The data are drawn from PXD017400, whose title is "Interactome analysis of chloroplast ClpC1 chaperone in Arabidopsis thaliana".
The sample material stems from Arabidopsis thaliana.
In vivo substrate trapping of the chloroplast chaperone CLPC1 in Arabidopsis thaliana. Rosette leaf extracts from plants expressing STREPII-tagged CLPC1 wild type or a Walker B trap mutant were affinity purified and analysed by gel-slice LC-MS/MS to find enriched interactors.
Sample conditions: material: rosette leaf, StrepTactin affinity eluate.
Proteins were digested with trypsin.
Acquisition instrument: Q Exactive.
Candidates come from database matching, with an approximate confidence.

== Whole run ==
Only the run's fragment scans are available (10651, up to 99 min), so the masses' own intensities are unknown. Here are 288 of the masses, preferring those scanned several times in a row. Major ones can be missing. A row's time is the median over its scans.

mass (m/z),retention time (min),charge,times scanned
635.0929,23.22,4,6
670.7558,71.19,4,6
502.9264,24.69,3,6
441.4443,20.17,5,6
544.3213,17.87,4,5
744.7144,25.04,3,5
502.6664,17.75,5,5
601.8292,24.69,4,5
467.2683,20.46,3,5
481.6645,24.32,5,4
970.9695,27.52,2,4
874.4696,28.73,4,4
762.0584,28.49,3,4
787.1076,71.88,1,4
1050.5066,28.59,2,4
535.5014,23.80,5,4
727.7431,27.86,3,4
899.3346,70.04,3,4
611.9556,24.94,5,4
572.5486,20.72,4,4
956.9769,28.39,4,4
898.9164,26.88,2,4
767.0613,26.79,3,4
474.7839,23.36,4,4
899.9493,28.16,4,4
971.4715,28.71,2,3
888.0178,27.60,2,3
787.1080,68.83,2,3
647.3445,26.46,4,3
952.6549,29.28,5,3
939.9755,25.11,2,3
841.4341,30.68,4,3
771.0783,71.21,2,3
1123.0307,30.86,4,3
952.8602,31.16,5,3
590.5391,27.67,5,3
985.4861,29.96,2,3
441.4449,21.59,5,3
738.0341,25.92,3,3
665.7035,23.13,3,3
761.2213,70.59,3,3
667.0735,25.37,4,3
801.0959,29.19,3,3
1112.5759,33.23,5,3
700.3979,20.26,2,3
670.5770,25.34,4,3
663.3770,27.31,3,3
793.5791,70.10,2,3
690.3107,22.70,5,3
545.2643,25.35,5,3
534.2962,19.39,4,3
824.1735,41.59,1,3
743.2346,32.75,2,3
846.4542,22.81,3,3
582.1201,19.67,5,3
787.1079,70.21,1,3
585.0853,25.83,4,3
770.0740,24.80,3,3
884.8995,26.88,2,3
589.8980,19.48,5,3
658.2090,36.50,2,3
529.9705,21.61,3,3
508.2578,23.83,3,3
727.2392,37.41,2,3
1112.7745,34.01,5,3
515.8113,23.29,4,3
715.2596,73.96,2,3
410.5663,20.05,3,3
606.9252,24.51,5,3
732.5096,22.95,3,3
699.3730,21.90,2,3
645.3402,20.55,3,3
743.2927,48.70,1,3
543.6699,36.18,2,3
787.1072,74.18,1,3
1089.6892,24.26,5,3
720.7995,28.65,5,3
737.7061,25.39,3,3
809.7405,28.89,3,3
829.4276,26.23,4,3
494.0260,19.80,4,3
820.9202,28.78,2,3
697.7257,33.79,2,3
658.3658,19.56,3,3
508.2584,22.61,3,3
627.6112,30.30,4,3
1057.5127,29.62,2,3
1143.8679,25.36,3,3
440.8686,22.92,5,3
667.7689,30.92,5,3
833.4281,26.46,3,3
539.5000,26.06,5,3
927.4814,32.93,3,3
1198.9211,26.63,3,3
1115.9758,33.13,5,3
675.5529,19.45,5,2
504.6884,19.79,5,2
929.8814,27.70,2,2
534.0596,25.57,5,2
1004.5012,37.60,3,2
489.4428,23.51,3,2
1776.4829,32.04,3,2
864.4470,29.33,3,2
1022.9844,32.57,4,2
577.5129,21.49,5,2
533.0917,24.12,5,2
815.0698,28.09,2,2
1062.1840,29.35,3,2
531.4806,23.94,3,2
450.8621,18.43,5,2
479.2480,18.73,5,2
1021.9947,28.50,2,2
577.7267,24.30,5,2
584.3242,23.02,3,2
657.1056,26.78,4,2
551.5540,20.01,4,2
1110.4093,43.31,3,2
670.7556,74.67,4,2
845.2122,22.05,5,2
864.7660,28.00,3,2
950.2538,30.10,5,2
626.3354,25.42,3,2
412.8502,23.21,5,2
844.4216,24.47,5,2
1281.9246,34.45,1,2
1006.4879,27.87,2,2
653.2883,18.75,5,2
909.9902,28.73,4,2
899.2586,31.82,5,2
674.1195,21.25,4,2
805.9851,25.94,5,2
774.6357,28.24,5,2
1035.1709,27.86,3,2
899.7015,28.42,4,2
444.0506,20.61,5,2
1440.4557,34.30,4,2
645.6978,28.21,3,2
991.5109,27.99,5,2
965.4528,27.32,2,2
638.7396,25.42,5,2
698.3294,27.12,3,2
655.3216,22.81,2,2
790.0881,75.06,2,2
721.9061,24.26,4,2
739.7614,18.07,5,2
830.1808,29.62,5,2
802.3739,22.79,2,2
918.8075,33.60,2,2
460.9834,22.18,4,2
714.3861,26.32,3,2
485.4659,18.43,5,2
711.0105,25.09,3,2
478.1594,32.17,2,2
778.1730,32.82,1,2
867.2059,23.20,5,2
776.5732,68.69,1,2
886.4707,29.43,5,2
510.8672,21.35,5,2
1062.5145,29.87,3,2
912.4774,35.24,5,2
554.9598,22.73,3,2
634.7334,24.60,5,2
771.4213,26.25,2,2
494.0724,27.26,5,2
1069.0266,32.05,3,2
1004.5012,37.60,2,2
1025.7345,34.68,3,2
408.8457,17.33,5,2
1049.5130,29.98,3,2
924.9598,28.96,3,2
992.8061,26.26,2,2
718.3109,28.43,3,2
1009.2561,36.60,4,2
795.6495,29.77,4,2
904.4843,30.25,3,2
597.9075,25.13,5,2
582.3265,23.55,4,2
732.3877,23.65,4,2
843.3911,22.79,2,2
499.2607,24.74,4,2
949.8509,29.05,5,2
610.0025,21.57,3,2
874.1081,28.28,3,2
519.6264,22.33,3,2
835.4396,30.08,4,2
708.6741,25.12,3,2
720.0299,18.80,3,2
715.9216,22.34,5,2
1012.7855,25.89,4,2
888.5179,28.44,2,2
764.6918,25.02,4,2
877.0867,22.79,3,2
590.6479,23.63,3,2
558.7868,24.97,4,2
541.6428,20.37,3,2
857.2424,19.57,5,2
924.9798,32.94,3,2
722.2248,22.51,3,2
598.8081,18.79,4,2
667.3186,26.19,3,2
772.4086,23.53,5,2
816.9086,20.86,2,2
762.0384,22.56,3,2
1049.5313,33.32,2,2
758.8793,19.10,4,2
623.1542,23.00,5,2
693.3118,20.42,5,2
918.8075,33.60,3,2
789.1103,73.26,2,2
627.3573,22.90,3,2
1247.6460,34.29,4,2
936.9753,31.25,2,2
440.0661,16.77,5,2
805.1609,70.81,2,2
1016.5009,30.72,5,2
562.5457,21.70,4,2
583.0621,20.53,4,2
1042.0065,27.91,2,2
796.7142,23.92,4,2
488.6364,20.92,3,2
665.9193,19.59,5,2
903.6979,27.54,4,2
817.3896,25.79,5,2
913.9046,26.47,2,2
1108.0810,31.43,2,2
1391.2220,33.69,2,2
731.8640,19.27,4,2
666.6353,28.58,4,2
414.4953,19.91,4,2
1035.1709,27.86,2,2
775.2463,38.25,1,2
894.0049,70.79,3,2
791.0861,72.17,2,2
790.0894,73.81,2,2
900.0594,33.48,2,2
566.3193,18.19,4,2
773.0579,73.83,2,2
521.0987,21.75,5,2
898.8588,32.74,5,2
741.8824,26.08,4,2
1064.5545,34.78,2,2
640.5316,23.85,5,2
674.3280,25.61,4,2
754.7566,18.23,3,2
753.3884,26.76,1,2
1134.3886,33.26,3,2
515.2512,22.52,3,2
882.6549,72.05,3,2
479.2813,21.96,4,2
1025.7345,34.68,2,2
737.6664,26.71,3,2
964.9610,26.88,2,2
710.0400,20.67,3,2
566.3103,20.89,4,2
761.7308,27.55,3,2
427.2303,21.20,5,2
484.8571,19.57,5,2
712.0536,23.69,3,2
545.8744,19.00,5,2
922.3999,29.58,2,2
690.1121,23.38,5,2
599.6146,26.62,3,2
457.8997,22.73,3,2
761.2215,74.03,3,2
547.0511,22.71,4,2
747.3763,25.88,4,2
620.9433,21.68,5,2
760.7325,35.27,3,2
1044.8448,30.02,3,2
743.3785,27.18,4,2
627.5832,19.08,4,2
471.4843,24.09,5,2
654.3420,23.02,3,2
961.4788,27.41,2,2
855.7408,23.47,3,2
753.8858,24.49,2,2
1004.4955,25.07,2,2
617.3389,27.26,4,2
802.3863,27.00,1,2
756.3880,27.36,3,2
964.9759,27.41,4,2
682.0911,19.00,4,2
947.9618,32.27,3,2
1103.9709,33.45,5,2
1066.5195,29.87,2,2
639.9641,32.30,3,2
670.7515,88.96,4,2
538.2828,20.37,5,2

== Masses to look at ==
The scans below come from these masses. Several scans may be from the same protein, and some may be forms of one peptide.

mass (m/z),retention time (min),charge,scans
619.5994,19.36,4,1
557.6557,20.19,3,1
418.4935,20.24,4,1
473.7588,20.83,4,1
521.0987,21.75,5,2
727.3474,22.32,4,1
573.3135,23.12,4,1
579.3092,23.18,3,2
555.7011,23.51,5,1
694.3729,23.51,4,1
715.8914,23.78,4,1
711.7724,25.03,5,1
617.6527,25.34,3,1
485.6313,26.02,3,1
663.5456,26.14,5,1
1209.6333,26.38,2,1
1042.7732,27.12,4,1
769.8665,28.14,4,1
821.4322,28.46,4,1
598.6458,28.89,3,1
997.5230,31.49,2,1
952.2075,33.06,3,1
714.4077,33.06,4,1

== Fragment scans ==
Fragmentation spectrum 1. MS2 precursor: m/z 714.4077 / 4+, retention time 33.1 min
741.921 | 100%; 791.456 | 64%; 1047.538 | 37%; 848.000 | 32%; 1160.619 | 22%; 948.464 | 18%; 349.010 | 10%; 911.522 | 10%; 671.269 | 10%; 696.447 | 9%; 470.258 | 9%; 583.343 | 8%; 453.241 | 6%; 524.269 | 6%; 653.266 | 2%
Explained peaks: 911.522 -> y8; 741.921 -> y14^2; 791.456 -> y15^2 +V; 848.000 -> y16^2 +L; 948.464 -> b8; 1047.538 -> b9 +V; 524.269 -> b9^2; 1160.619 -> b10 +I; 470.258 -> internal VQEL
Peptide: LSFKDIDEVILVGGSTRIPAVQELVR
Probability correct: 0.60
From: Heat shock 70 kDa protein 6, chloroplastic (HSP70-6, Q9STW6), if the peptide is right

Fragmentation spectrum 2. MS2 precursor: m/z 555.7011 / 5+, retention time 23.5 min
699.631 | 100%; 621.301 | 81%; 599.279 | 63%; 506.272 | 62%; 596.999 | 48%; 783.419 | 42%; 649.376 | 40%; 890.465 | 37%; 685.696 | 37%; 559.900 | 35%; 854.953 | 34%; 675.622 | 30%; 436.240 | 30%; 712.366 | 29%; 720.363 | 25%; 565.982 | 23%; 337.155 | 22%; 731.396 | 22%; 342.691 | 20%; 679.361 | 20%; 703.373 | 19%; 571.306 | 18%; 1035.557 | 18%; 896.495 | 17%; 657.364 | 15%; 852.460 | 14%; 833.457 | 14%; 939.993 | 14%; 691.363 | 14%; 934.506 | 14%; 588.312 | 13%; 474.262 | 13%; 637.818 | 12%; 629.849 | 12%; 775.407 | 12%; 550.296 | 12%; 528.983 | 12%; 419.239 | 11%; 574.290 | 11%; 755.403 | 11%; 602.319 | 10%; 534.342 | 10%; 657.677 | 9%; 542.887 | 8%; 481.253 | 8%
Explained peaks: 419.239 -> y3 +MLR; 506.272 -> y4 +S; 621.301 -> y5 +D; 720.363 -> y6 +V; 833.457 -> y7 +L; 934.506 -> y8 +T; 1035.557 -> y9 +T; 679.361 -> y12^2 +HGK; 854.953 -> y15^2 +HVD; 890.465 -> y16^2 +A; 939.993 -> y17^2 +V; 599.279 -> b5; 712.366 -> b6 +I; 783.419 -> b7 +A; 896.495 -> b8 +I; 685.696 -> b19^3; 602.319 -> y11-NH3^2
Peptide: DNVRNIAIVAHVDHGKTTLVDSMLR
Probability correct: 0.99
From: Putative elongation factor TypA-like SVR3, chloroplastic (SVR3, F4K410)

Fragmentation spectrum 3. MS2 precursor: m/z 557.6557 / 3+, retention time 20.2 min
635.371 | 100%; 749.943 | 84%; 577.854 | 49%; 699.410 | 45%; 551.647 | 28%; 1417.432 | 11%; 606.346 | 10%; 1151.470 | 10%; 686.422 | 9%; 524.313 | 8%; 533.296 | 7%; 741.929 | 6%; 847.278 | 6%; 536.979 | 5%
Explained peaks: 686.422 -> y6; 577.854 -> y11^2; 635.371 -> y12^2 +D; 699.410 -> y13^2 +K; 749.943 -> y14^2 +T; 551.647 -> prec-H2O^3
Peptide: TATKDAGRIAGLEVLR
Probability correct: 0.90
From: Heat shock 70 kDa protein 6, chloroplastic (HSP70-6, Q9STW6) (or a close relative)

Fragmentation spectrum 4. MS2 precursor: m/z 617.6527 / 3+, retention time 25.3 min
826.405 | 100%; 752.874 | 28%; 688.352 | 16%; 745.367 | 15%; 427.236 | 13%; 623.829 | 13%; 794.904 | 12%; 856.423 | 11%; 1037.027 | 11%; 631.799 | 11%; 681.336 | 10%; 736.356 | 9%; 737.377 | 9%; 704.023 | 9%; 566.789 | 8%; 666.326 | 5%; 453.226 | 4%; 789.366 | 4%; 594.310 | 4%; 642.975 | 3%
Explained peaks: 623.829 -> y10^2; 688.352 -> y11^2 +E; 752.874 -> y12^2 +E; 826.405 -> y13^2 +F
Peptide: AKFEELC[Carbamidomethyl]SDLLDRVR
Probability correct: 0.90
From: Heat shock 70 kDa protein 6, chloroplastic (HSP70-6, Q9STW6)

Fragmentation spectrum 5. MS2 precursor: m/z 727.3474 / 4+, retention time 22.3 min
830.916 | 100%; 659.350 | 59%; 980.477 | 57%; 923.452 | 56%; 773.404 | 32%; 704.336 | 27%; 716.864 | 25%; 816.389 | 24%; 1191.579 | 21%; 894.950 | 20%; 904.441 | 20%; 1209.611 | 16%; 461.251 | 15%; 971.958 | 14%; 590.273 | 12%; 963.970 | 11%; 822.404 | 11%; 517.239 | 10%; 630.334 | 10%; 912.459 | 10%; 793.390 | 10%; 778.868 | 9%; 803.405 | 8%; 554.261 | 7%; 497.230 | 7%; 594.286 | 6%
Explained peaks: 461.251 -> y4; 704.336 -> y6 +NE; 803.405 -> y7 +V; 904.441 -> y8 +T; 659.350 -> y12^2; 716.864 -> y13^2 +D; 773.404 -> y14^2 +L; 830.916 -> y15^2 +D; 894.950 -> y16^2 +Q; 923.452 -> y17^2 +G; 980.477 -> y18^2 +N; 517.239 -> b5; 630.334 -> b6 +I; 816.389 -> b8 +EG; 822.404 -> y15-NH3^2; 971.958 -> y18-NH3^2
Peptide: AMKDAIEGMNGQDLDGRSITVNEAQSR
Probability correct: 0.99
From: Glycine-rich RNA-binding protein 7 (RBG7, Q03250)

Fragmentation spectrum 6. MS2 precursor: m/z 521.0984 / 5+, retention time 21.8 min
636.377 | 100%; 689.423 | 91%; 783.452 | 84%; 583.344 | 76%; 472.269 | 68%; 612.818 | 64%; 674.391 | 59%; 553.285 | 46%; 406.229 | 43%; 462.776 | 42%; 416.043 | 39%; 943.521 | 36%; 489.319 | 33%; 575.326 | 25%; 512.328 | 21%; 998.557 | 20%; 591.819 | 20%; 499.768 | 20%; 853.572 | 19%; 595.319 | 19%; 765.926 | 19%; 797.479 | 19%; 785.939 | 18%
Explained peaks: 489.319 -> y4; 636.377 -> y5 +F; 783.452 -> y6 +F; 998.557 -> y8 +NT; 499.768 -> y8^2; 612.818 -> y10^2 +PE; 689.423 -> b13^2
Peptide: LVGQIAKRQAVVNPENTFFSVKR
Probability correct: 0.60
From: Heat shock 70 kDa protein 6, chloroplastic (HSP70-6, Q9STW6) (or a close relative), if the peptide is right

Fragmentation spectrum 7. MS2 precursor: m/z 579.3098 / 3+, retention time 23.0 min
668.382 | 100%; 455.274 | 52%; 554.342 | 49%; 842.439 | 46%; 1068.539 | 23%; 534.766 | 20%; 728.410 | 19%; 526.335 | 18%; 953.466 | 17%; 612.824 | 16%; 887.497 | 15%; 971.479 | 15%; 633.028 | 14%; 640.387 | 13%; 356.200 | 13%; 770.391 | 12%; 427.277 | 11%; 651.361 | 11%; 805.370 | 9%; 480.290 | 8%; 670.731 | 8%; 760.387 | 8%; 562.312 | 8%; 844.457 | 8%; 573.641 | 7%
Explained peaks: 480.290 -> y4; 728.410 -> y6 +TF; 842.439 -> y7 +N; 971.479 -> y8 +E; 1068.539 -> y9 +P; 534.766 -> y9^2; 356.200 -> b3 +RQA; 455.274 -> b4 +V; 554.342 -> b5 +V; 668.382 -> b6 +N; 953.466 -> y8-H2O; 651.361 -> b6-NH3; 427.277 -> a4; 640.387 -> a6; 573.641 -> prec-NH3^3
Peptide: RQAVVNPENTFFSVK
Probability correct: 0.99
From: Heat shock 70 kDa protein 6, chloroplastic (HSP70-6, Q9STW6) (or a close relative)

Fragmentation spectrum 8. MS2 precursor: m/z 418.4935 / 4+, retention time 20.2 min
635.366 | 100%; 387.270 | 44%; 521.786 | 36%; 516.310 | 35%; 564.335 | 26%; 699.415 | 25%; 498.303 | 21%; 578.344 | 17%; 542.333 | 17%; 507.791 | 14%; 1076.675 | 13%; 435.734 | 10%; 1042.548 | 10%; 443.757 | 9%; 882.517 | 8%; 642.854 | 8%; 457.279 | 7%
Explained peaks: 387.270 -> y3 +VLR; 516.310 -> y4 +E; 542.333 -> y10^2; 635.366 -> y12^2 +DA; 699.415 -> y13^2 +K; 1042.548 -> b11; 521.786 -> b11^2; 642.854 -> b13^2 +LE; 498.303 -> y4-H2O
Peptide: TATKDAGRIAGLEVLR
Probability correct: 0.90
From: Heat shock 70 kDa protein 6, chloroplastic (HSP70-6, Q9STW6) (or a close relative)

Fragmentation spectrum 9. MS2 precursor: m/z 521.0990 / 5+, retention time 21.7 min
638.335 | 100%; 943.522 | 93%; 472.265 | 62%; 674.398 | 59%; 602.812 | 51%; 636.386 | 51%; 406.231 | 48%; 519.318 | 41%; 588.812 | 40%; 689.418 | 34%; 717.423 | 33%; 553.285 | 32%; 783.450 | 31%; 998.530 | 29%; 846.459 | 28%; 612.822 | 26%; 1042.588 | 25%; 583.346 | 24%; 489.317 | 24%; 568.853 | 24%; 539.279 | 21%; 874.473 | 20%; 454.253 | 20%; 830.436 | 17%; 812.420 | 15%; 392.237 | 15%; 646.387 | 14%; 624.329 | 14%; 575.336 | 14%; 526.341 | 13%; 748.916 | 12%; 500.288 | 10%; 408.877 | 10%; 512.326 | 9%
Explained peaks: 489.317 -> y4; 636.386 -> y5 +F; 783.450 -> y6 +F; 392.237 -> y6^2; 998.530 -> y8 +NT; 612.822 -> y10^2 +PE; 408.877 -> y10^3; 689.418 -> b13^2
Peptide: LVGQIAKRQAVVNPENTFFSVKR
Probability correct: 0.60
From: Heat shock 70 kDa protein 6, chloroplastic (HSP70-6, Q9STW6) (or a close relative), if the peptide is right

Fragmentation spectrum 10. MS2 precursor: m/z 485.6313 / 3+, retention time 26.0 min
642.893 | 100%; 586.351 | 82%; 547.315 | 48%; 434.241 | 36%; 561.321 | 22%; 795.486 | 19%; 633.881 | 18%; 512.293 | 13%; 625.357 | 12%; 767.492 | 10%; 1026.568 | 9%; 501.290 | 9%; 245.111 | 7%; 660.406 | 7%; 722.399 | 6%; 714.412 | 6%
Explained peaks: 434.241 -> y4; 660.406 -> y6 +IL; 586.351 -> y11^2; 642.893 -> y12^2 +L; 795.486 -> b8; 714.412 -> y7-NH3; 633.881 -> y12-H2O^2; 767.492 -> a8
Peptide: GLLGLRNAILTASR
Probability correct: 0.90
From: Putative elongation factor TypA-like SVR3, chloroplastic (SVR3, F4K410)

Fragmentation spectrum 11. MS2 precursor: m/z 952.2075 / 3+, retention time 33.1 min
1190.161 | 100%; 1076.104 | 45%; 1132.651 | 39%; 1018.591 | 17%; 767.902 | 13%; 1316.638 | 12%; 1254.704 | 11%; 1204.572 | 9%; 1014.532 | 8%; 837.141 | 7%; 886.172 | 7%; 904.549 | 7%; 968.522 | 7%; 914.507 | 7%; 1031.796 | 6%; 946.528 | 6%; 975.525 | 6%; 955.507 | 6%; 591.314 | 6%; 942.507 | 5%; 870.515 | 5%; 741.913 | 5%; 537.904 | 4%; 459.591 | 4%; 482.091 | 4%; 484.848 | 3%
Explained peaks: 741.913 -> y14^2; 904.549 -> y17^2 +ILV; 1018.591 -> y19^2 +EV; 1076.104 -> y20^2 +D; 1132.651 -> y21^2 +I; 1190.161 -> y22^2 +D; 914.507 -> y25^3 +SFK; 591.314 -> b5; 946.528 -> prec-NH3^3
Peptide: LSFKDIDEVILVGGSTRIPAVQELVR
Probability correct: 0.60
From: Heat shock 70 kDa protein 6, chloroplastic (HSP70-6, Q9STW6), if the peptide is right

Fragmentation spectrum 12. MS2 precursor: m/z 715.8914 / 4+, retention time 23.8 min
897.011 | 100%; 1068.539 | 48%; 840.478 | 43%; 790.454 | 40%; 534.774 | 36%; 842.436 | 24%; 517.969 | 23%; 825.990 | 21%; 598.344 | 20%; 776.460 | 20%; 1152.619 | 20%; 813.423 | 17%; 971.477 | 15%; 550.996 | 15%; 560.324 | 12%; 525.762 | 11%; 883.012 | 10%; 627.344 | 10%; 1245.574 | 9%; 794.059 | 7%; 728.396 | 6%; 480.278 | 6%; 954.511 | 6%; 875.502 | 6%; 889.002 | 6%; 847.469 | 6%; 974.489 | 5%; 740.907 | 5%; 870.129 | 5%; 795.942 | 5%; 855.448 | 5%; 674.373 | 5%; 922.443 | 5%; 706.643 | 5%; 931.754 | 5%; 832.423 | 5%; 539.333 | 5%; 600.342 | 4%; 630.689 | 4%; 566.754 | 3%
Relative to scan 7, the neutral mass is about 1124.63 Da heavier. The peaks in common include that scan's y4, y6, y7, y8, y9 and y9^2.
Explained peaks: 480.278 -> y4; 627.344 -> y5 +F; 728.396 -> y6 +T; 842.436 -> y7 +N; 971.477 -> y8 +E; 1068.539 -> y9 +P; 534.774 -> y9^2; 813.423 -> b8; 740.907 -> b14^2; 790.454 -> b15^2 +V; 560.324 -> b16^3 +V; 897.011 -> b17^2 +N; 598.344 -> b17^3; 630.689 -> b18^3 +P; 525.762 -> y9-H2O^2
Peptide: SGDRLVGQIAKRQAVVNPENTFFSVK
Probability correct: 0.90
From: Heat shock 70 kDa protein 6, chloroplastic (HSP70-6, Q9STW6)

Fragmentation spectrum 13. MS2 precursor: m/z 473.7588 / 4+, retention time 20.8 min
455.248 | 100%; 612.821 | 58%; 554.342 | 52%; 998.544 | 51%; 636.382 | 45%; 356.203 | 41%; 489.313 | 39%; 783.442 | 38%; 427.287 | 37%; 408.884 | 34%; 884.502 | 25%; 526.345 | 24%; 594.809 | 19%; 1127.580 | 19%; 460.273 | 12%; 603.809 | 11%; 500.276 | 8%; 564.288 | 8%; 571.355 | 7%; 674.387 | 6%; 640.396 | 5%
Against scan 7, this peptide measures about 156.10 Da heavier. Shared peaks include that scan's b3 and b5. Moved by the same mass, divided by the ion's charge: scan 7's y4 to 636.382 (y5 here), y6 to 884.502 (y7 here), y7 to 998.544 (y8 here), y8 to 1127.580 (y9 here), y9^2 to 612.821 (y10^2 here).
Explained peaks: 489.313 -> y4; 636.382 -> y5 +F; 783.442 -> y6 +F; 884.502 -> y7 +T; 998.544 -> y8 +N; 1127.580 -> y9 +E; 564.288 -> y9^2; 612.821 -> y10^2 +P; 408.884 -> y10^3; 356.203 -> b3 +RQA; 554.342 -> b5 +VV; 603.809 -> y10-H2O^2; 526.345 -> a5
Peptide: RQAVVNPENTFFSVKR
Probability correct: 0.99
From: Heat shock 70 kDa protein 6, chloroplastic (HSP70-6, Q9STW6) (or a close relative)

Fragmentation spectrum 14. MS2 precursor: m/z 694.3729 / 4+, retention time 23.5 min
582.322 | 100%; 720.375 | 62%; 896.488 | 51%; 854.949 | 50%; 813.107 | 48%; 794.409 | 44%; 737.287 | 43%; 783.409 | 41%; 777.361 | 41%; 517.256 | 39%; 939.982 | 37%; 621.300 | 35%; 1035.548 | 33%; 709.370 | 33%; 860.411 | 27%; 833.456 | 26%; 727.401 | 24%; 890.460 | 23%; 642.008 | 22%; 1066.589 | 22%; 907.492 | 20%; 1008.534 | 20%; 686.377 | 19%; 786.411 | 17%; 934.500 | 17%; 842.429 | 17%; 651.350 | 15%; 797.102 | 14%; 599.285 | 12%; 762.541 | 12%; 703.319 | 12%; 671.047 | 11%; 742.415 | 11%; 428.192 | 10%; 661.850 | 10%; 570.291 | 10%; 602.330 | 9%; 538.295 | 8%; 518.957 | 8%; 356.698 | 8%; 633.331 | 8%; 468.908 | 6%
Same neutral mass as scan 2, in a different charge state and at about the same time. The peaks in common include that scan's y5, y6, y7, y8, y9, y15^2, y16^2 and y17^2.
Explained peaks: 621.300 -> y5; 720.375 -> y6 +V; 833.456 -> y7 +L; 934.500 -> y8 +T; 1035.548 -> y9 +T; 582.322 -> y10^2 +K; 786.411 -> y14^2; 854.949 -> y15^2 +H; 570.291 -> y15^3; 890.460 -> y16^2 +A; 939.982 -> y17^2 +V; 599.285 -> b5; 783.409 -> b7 +IA; 896.488 -> b8 +I; 1066.589 -> b10 +VA; 602.330 -> b11^2 +H; 709.370 -> b13^2 +VD
Peptide: DNVRNIAIVAHVDHGKTTLVDSMLR
Probability correct: 0.99
From: Putative elongation factor TypA-like SVR3, chloroplastic (SVR3, F4K410)

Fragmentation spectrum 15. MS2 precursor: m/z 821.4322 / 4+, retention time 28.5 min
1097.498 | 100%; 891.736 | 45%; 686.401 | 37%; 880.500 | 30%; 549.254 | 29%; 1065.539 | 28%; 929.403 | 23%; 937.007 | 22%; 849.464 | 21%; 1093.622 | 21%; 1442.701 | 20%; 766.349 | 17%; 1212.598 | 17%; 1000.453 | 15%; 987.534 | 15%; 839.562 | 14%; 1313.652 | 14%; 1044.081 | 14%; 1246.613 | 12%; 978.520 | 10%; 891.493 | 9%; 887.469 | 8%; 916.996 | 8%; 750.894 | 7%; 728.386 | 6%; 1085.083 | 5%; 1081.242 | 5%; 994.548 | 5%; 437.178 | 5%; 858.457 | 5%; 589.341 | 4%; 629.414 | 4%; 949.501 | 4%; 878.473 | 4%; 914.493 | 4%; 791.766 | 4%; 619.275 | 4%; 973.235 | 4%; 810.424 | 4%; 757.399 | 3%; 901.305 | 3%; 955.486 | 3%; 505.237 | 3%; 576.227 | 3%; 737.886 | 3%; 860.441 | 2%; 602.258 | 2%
Explained peaks: 505.237 -> y4; 619.275 -> y5 +N; 766.349 -> y6 +F; 929.403 -> y7 +Y; 1000.453 -> y8 +A; 1097.498 -> y9 +P; 549.254 -> y9^2; 1246.613 -> b11; 887.469 -> b16^2; 937.007 -> b17^2 +V; 1044.081 -> b19^2 +IT; 1093.622 -> b20^2 +V; 602.258 -> y5-NH3; 728.386 -> b13-H2O^2; 878.473 -> b16-H2O^2; 1085.083 -> b20-NH3^2
Peptide: LVDDASRFLNDKVTKAVITVPAYFNDSQR
Probability correct: 0.90
From: Heat shock 70 kDa protein 6, chloroplastic (HSP70-6, Q9STW6) (or a close relative)

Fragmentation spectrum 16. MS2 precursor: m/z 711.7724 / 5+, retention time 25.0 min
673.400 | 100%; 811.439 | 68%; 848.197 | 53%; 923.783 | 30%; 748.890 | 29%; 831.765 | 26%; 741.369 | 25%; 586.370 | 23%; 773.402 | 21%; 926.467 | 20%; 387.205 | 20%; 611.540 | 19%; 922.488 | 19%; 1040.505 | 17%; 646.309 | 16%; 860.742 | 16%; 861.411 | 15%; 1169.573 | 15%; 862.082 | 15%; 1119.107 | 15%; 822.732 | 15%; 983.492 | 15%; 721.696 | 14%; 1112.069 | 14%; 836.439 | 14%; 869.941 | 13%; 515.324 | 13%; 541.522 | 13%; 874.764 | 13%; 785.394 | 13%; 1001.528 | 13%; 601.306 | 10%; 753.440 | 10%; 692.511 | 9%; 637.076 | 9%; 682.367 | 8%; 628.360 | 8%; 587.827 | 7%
Explained peaks: 515.324 -> y4; 586.370 -> y5 +A; 673.400 -> y6 +S; 1040.505 -> b9; 869.941 -> b15^2; 926.467 -> b16^2 +I; 983.492 -> b17^2 +N; 741.369 -> b19^3 +KQ; 923.783 -> b24^3; 861.411 -> b15-NH3^2
Peptide: VVRDENNNVKLEC[Carbamidomethyl]PAINKQFAAEEISAQVLR
Probability correct: 0.90
From: Heat shock 70 kDa protein 6, chloroplastic (HSP70-6, Q9STW6)

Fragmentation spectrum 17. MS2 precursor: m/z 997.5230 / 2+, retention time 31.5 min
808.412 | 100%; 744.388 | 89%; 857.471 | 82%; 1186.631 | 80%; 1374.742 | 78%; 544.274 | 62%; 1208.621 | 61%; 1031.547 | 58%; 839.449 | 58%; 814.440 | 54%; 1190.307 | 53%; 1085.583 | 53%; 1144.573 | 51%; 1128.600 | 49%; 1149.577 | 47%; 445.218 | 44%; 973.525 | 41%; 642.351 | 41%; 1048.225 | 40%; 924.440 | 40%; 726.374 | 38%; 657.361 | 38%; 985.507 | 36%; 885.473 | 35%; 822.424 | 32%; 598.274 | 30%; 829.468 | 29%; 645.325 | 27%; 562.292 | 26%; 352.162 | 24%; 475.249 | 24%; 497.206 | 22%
Explained peaks: 598.274 -> y5; 808.412 -> y7 +PL; 544.274 -> b5; 645.325 -> b6 +T; 744.388 -> b7 +V; 857.471 -> b8 +I; 1085.583 -> b10 +LD; 1186.631 -> b11 +T; 642.351 -> b12^2 +P; 726.374 -> b7-H2O; 839.449 -> b8-H2O; 822.424 -> b15-NH3^2; 562.292 -> internal PLTYS
Peptide: SNKDVTVILDTPLTYSLD
Probability correct: 0.90
From: Putative elongation factor TypA-like SVR3, chloroplastic (SVR3, F4K410)

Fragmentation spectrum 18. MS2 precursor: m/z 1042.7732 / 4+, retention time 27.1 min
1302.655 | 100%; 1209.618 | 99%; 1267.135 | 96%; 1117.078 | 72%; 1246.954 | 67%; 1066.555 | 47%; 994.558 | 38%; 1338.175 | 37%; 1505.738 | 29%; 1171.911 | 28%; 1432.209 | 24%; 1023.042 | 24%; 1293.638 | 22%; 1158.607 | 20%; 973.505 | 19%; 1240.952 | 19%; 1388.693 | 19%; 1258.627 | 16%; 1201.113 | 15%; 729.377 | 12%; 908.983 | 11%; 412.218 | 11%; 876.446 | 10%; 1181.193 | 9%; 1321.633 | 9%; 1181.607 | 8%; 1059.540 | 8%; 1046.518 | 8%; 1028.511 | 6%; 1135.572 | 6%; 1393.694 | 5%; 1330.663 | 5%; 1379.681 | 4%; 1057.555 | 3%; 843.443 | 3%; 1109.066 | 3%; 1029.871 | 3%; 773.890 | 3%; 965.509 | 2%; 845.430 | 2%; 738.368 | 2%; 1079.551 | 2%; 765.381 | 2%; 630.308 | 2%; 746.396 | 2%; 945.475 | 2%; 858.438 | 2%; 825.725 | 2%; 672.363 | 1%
Explained peaks: 908.983 -> y15^2; 973.505 -> y16^2 +E; 1023.042 -> y17^2 +V; 1066.555 -> y18^2 +S; 1117.078 -> y19^2 +T; 1209.618 -> y21^2 +GQ; 1267.135 -> y22^2 +D; 1302.655 -> y23^2 +A; 1338.175 -> y24^2 +A; 1388.693 -> y25^2 +T; 1432.209 -> y26^2 +S; 1505.738 -> y27^2 +F; 1246.954 -> y34^3; 1059.540 -> b10; 1158.607 -> b11 +V; 1057.555 -> y18-H2O^2; 1201.113 -> y21-NH3^2; 1258.627 -> y22-NH3^2; 1293.638 -> y23-H2O^2; 1379.681 -> y25-H2O^2; 412.218 -> b4-H2O; 738.368 -> b14-H2O^2; 773.890 -> b15-H2O^2; 1330.663 -> b26-H2O^2; 630.308 -> internal PTSKSE
Peptide: NTTLPTSKSEVFSTAADGQTSVEINVLQGEREFVRDNK
Probability correct: 0.90
From: Heat shock 70 kDa protein 6, chloroplastic (HSP70-6, Q9STW6) (or a close relative)

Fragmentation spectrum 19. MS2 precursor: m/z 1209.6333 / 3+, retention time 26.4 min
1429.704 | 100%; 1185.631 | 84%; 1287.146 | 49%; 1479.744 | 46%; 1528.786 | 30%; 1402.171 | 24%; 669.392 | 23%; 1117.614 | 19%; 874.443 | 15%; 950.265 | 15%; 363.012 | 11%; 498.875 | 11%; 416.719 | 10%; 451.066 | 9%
Explained peaks: 874.443 -> y8; 1185.631 -> y11 +PTI; 1287.146 -> y26^2; 1429.704 -> y29^2 +GID; 1528.786 -> y31^2 +VV; 669.392 -> b6
Peptide: VVNEKVVGIDLGTTNSAVAAMEGGKPTIVTNAEGQR as its M+1 isotope
Probability correct: 0.60
From: Heat shock 70 kDa protein 6, chloroplastic (HSP70-6, Q9STW6) (or a close relative), if the peptide is right

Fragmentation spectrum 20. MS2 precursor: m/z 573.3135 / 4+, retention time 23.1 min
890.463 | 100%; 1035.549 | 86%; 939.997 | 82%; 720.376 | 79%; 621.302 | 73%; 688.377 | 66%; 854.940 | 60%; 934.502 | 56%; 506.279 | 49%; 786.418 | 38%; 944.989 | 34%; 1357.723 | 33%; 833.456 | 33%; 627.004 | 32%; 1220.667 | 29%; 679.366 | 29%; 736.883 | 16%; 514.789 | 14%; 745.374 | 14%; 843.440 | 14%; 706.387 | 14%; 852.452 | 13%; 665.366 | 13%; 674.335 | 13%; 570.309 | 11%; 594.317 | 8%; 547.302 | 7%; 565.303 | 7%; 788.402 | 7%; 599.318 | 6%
Against scan 14, this peptide measures about 484.24 Da lighter. Shared peaks include that scan's y6, y7, y8, y9, y14^2, y15^2, y16^2 and y17^2.
Explained peaks: 506.279 -> y4; 621.302 -> y5 +D; 720.376 -> y6 +V; 833.456 -> y7 +L; 934.502 -> y8 +T; 1035.549 -> y9 +T; 1220.667 -> y11 +GK; 1357.723 -> y12 +H; 679.366 -> y12^2; 736.883 -> y13^2 +D; 786.418 -> y14^2 +V; 854.940 -> y15^2 +H; 890.463 -> y16^2 +A; 939.997 -> y17^2 +V; 627.004 -> y17^3; 688.377 -> y19^3 +AI
Peptide: NIAIVAHVDHGKTTLVDSMLR
Probability correct: 0.99
From: Putative elongation factor TypA-like SVR3, chloroplastic (SVR3, F4K410)

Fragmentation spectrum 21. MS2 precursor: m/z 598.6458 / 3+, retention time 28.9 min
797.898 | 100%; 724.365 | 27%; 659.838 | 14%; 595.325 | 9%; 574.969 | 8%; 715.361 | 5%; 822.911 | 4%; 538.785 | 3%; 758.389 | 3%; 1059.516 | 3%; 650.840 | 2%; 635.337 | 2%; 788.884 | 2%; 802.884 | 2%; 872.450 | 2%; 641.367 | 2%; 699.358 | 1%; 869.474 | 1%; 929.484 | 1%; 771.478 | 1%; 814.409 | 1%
Against scan 4, the neutral mass is about 57.02 Da lighter. Moved by the same mass, divided by the ion's charge: scan 4's y10^2 to 595.325, y11^2 to 659.838, y12^2 to 724.365, y13^2 to 797.898.
Explained peaks: 771.478 -> y6; 538.785 -> y9^2 +CSD; 595.325 -> y10^2 +L; 659.838 -> y11^2 +E; 724.365 -> y12^2 +E; 797.898 -> y13^2 +F; 574.969 -> y14^3 +K; 641.367 -> y5-NH3; 869.474 -> y7-NH3; 1059.516 -> y9-NH3; 650.840 -> y11-H2O^2; 715.361 -> y12-H2O^2; 788.884 -> y13-H2O^2
Peptide: AKFEELCSDLLDRVR
Probability correct: 0.90
From: Heat shock 70 kDa protein 6, chloroplastic (HSP70-6, Q9STW6)

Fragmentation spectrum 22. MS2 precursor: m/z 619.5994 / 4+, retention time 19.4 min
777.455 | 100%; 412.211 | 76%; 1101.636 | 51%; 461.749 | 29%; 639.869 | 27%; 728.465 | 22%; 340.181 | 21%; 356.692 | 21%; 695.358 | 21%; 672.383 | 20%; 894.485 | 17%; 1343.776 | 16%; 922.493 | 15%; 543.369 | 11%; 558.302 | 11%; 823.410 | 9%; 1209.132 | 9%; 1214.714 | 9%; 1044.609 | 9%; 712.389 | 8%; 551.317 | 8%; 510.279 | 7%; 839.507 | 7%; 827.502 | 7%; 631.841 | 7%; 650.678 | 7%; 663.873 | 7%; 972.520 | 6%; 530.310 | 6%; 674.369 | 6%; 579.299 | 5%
Explained peaks: 543.369 -> y5; 728.465 -> y7 +GK; 1044.609 -> y10 +STQ; 1101.636 -> y11 +G; 551.317 -> y11^2; 1214.714 -> y12 +I; 1343.776 -> y13 +E; 672.383 -> y13^2; 777.455 -> y15^2 +PI; 558.302 -> b6; 695.358 -> b7 +H; 823.410 -> b8 +Q; 412.211 -> b8^2; 922.493 -> b9 +V; 461.749 -> b9^2; 510.279 -> b10^2 +P; 839.507 -> y8-NH3; 663.873 -> y13-NH3^2; 894.485 -> a9
Peptide: RVGGSTHQVPIEIGSTQGKALAIR
Probability correct: 0.90
From: Small ribosomal subunit protein uS7cz/uS7cy (rps7-A, P61841)

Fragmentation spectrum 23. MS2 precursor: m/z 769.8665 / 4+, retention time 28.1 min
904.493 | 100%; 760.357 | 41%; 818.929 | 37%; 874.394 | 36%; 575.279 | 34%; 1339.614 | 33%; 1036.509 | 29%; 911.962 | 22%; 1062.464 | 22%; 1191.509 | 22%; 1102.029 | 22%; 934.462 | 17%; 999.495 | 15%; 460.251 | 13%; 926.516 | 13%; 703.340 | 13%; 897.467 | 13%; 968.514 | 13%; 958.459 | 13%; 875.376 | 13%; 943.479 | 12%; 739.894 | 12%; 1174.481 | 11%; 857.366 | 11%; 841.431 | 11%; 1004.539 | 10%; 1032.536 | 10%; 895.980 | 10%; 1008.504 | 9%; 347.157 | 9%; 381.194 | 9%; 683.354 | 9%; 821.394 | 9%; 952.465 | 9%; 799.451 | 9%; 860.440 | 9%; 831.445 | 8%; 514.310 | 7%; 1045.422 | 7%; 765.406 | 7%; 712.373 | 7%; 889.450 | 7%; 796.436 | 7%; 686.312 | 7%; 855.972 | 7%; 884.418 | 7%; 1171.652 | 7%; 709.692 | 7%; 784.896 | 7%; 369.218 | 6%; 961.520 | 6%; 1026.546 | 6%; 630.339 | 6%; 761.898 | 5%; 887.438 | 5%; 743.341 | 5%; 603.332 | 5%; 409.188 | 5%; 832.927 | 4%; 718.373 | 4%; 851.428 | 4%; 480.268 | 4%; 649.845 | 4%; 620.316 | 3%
Explained peaks: 460.251 -> y4; 575.279 -> y5 +D; 703.340 -> y6 +Q; 760.357 -> y7 +G; 874.394 -> y8 +N; 1062.464 -> y10 +GM; 1191.509 -> y11 +E; 409.188 -> b4; 999.495 -> b9; 851.428 -> b15^2; 943.479 -> b17^2 +AI; 1036.509 -> b19^2 +EG; 1102.029 -> b20^2 +M; 686.312 -> y6-NH3; 743.341 -> y7-NH3; 857.366 -> y8-NH3; 1045.422 -> y10-NH3; 1174.481 -> y11-NH3; 620.316 -> b11-NH3^2; 784.896 -> b14-H2O^2; 934.462 -> b17-H2O^2; 381.194 -> a4
Peptide: GFGFVTFKDEKAMKDAIEGMNGQDLDGR
Probability correct: 0.90
From: Glycine-rich RNA-binding protein 7 (RBG7, Q03250)

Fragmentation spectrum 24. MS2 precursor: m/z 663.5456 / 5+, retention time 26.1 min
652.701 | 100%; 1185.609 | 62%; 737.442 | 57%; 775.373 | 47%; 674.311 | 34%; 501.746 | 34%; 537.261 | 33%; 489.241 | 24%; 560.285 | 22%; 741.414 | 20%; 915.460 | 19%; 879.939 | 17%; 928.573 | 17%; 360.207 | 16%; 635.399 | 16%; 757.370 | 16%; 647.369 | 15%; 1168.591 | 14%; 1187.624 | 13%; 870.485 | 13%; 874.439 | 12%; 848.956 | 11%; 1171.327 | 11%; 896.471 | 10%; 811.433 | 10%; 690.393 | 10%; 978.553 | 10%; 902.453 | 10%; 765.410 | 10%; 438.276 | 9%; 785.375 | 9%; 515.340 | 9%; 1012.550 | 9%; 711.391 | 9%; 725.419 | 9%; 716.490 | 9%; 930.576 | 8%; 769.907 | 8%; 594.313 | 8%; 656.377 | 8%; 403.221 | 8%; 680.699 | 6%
Explained peaks: 489.241 -> y4; 560.285 -> y5 +A; 674.311 -> y6 +N; 775.373 -> y7 +T; 874.439 -> y8 +V; 1185.609 -> y11 +PTI; 879.939 -> y17^2; 915.460 -> y18^2 +A; 741.414 -> b7; 1012.550 -> b10 +LGT; 757.370 -> y7-H2O; 1168.591 -> y11-NH3; 438.276 -> b4-H2O; 769.907 -> b16-NH3^2
Peptide: EKVVGIDLGTTNSAVAAMEGGKPTIVTNAEGQR
Probability correct: 0.90
From: Heat shock 70 kDa protein 6, chloroplastic (HSP70-6, Q9STW6) (or a close relative)

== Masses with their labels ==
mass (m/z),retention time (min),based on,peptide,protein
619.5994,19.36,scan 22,RVGGSTHQVPIEIGSTQGKALAIR,rps7-A
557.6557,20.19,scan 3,TATKDAGRIAGLEVLR,HSP70-6 (or a close relative)
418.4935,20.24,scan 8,TATKDAGRIAGLEVLR,HSP70-6 (or a close relative)
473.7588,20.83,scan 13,RQAVVNPENTFFSVKR,HSP70-6 (or a close relative)
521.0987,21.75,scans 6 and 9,LVGQIAKRQAVVNPENTFFSVKR (uncertain),"HSP70-6 (or a close relative), if the peptide is right"
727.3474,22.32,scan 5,AMKDAIEGMNGQDLDGRSITVNEAQSR,RBG7
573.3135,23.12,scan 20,NIAIVAHVDHGKTTLVDSMLR,SVR3
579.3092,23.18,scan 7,RQAVVNPENTFFSVK,HSP70-6 (or a close relative)
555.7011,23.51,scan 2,DNVRNIAIVAHVDHGKTTLVDSMLR,SVR3
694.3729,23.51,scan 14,DNVRNIAIVAHVDHGKTTLVDSMLR,SVR3
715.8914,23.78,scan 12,SGDRLVGQIAKRQAVVNPENTFFSVK,HSP70-6
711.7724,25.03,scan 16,VVRDENNNVKLEC[Carbamidomethyl]PAINKQFAAEEISAQVLR,HSP70-6
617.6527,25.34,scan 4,AKFEELC[Carbamidomethyl]SDLLDRVR,HSP70-6
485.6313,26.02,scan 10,GLLGLRNAILTASR,SVR3
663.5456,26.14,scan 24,EKVVGIDLGTTNSAVAAMEGGKPTIVTNAEGQR,HSP70-6 (or a close relative)
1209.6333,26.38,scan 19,VVNEKVVGIDLGTTNSAVAAMEGGKPTIVTNAEGQR as its M+1 isotope (uncertain),"HSP70-6 (or a close relative), if the peptide is right"
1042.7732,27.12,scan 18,NTTLPTSKSEVFSTAADGQTSVEINVLQGEREFVRDNK,HSP70-6 (or a close relative)
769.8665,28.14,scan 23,GFGFVTFKDEKAMKDAIEGMNGQDLDGR,RBG7
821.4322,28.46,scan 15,LVDDASRFLNDKVTKAVITVPAYFNDSQR,HSP70-6 (or a close relative)
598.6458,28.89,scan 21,AKFEELCSDLLDRVR,HSP70-6
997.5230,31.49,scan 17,SNKDVTVILDTPLTYSLD,SVR3
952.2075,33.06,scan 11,LSFKDIDEVILVGGSTRIPAVQELVR (uncertain),"HSP70-6, if the peptide is right"
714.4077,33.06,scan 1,LSFKDIDEVILVGGSTRIPAVQELVR (uncertain),"HSP70-6, if the peptide is right"

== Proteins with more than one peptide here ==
- Scans 2, 10, 14, 17 and 20: 4 peptides of Putative elongation factor TypA-like SVR3, chloroplastic (SVR3, F4K410). These scans cover residues 80-104, 525-538 and 625-642 of its 675 residues.
- Scans 3, 4, 7, 8, 12, 13, 15, 16, 18, 21 and 24: 9 peptides of Heat shock 70 kDa protein 6, chloroplastic (HSP70-6, Q9STW6). These scans cover residues 78-110, 121-147, 167-197, 199-243, 374-388 and 486-523 of its 718 residues. 6 of the peptides could also come from a close relative. Scans 1, 6, 9, 11 and 19 may belong here too.
- Scans 5 and 23: 2 peptides of Glycine-rich RNA-binding protein 7 (RBG7, Q03250). These scans cover residues 50-87 of its 176 residues.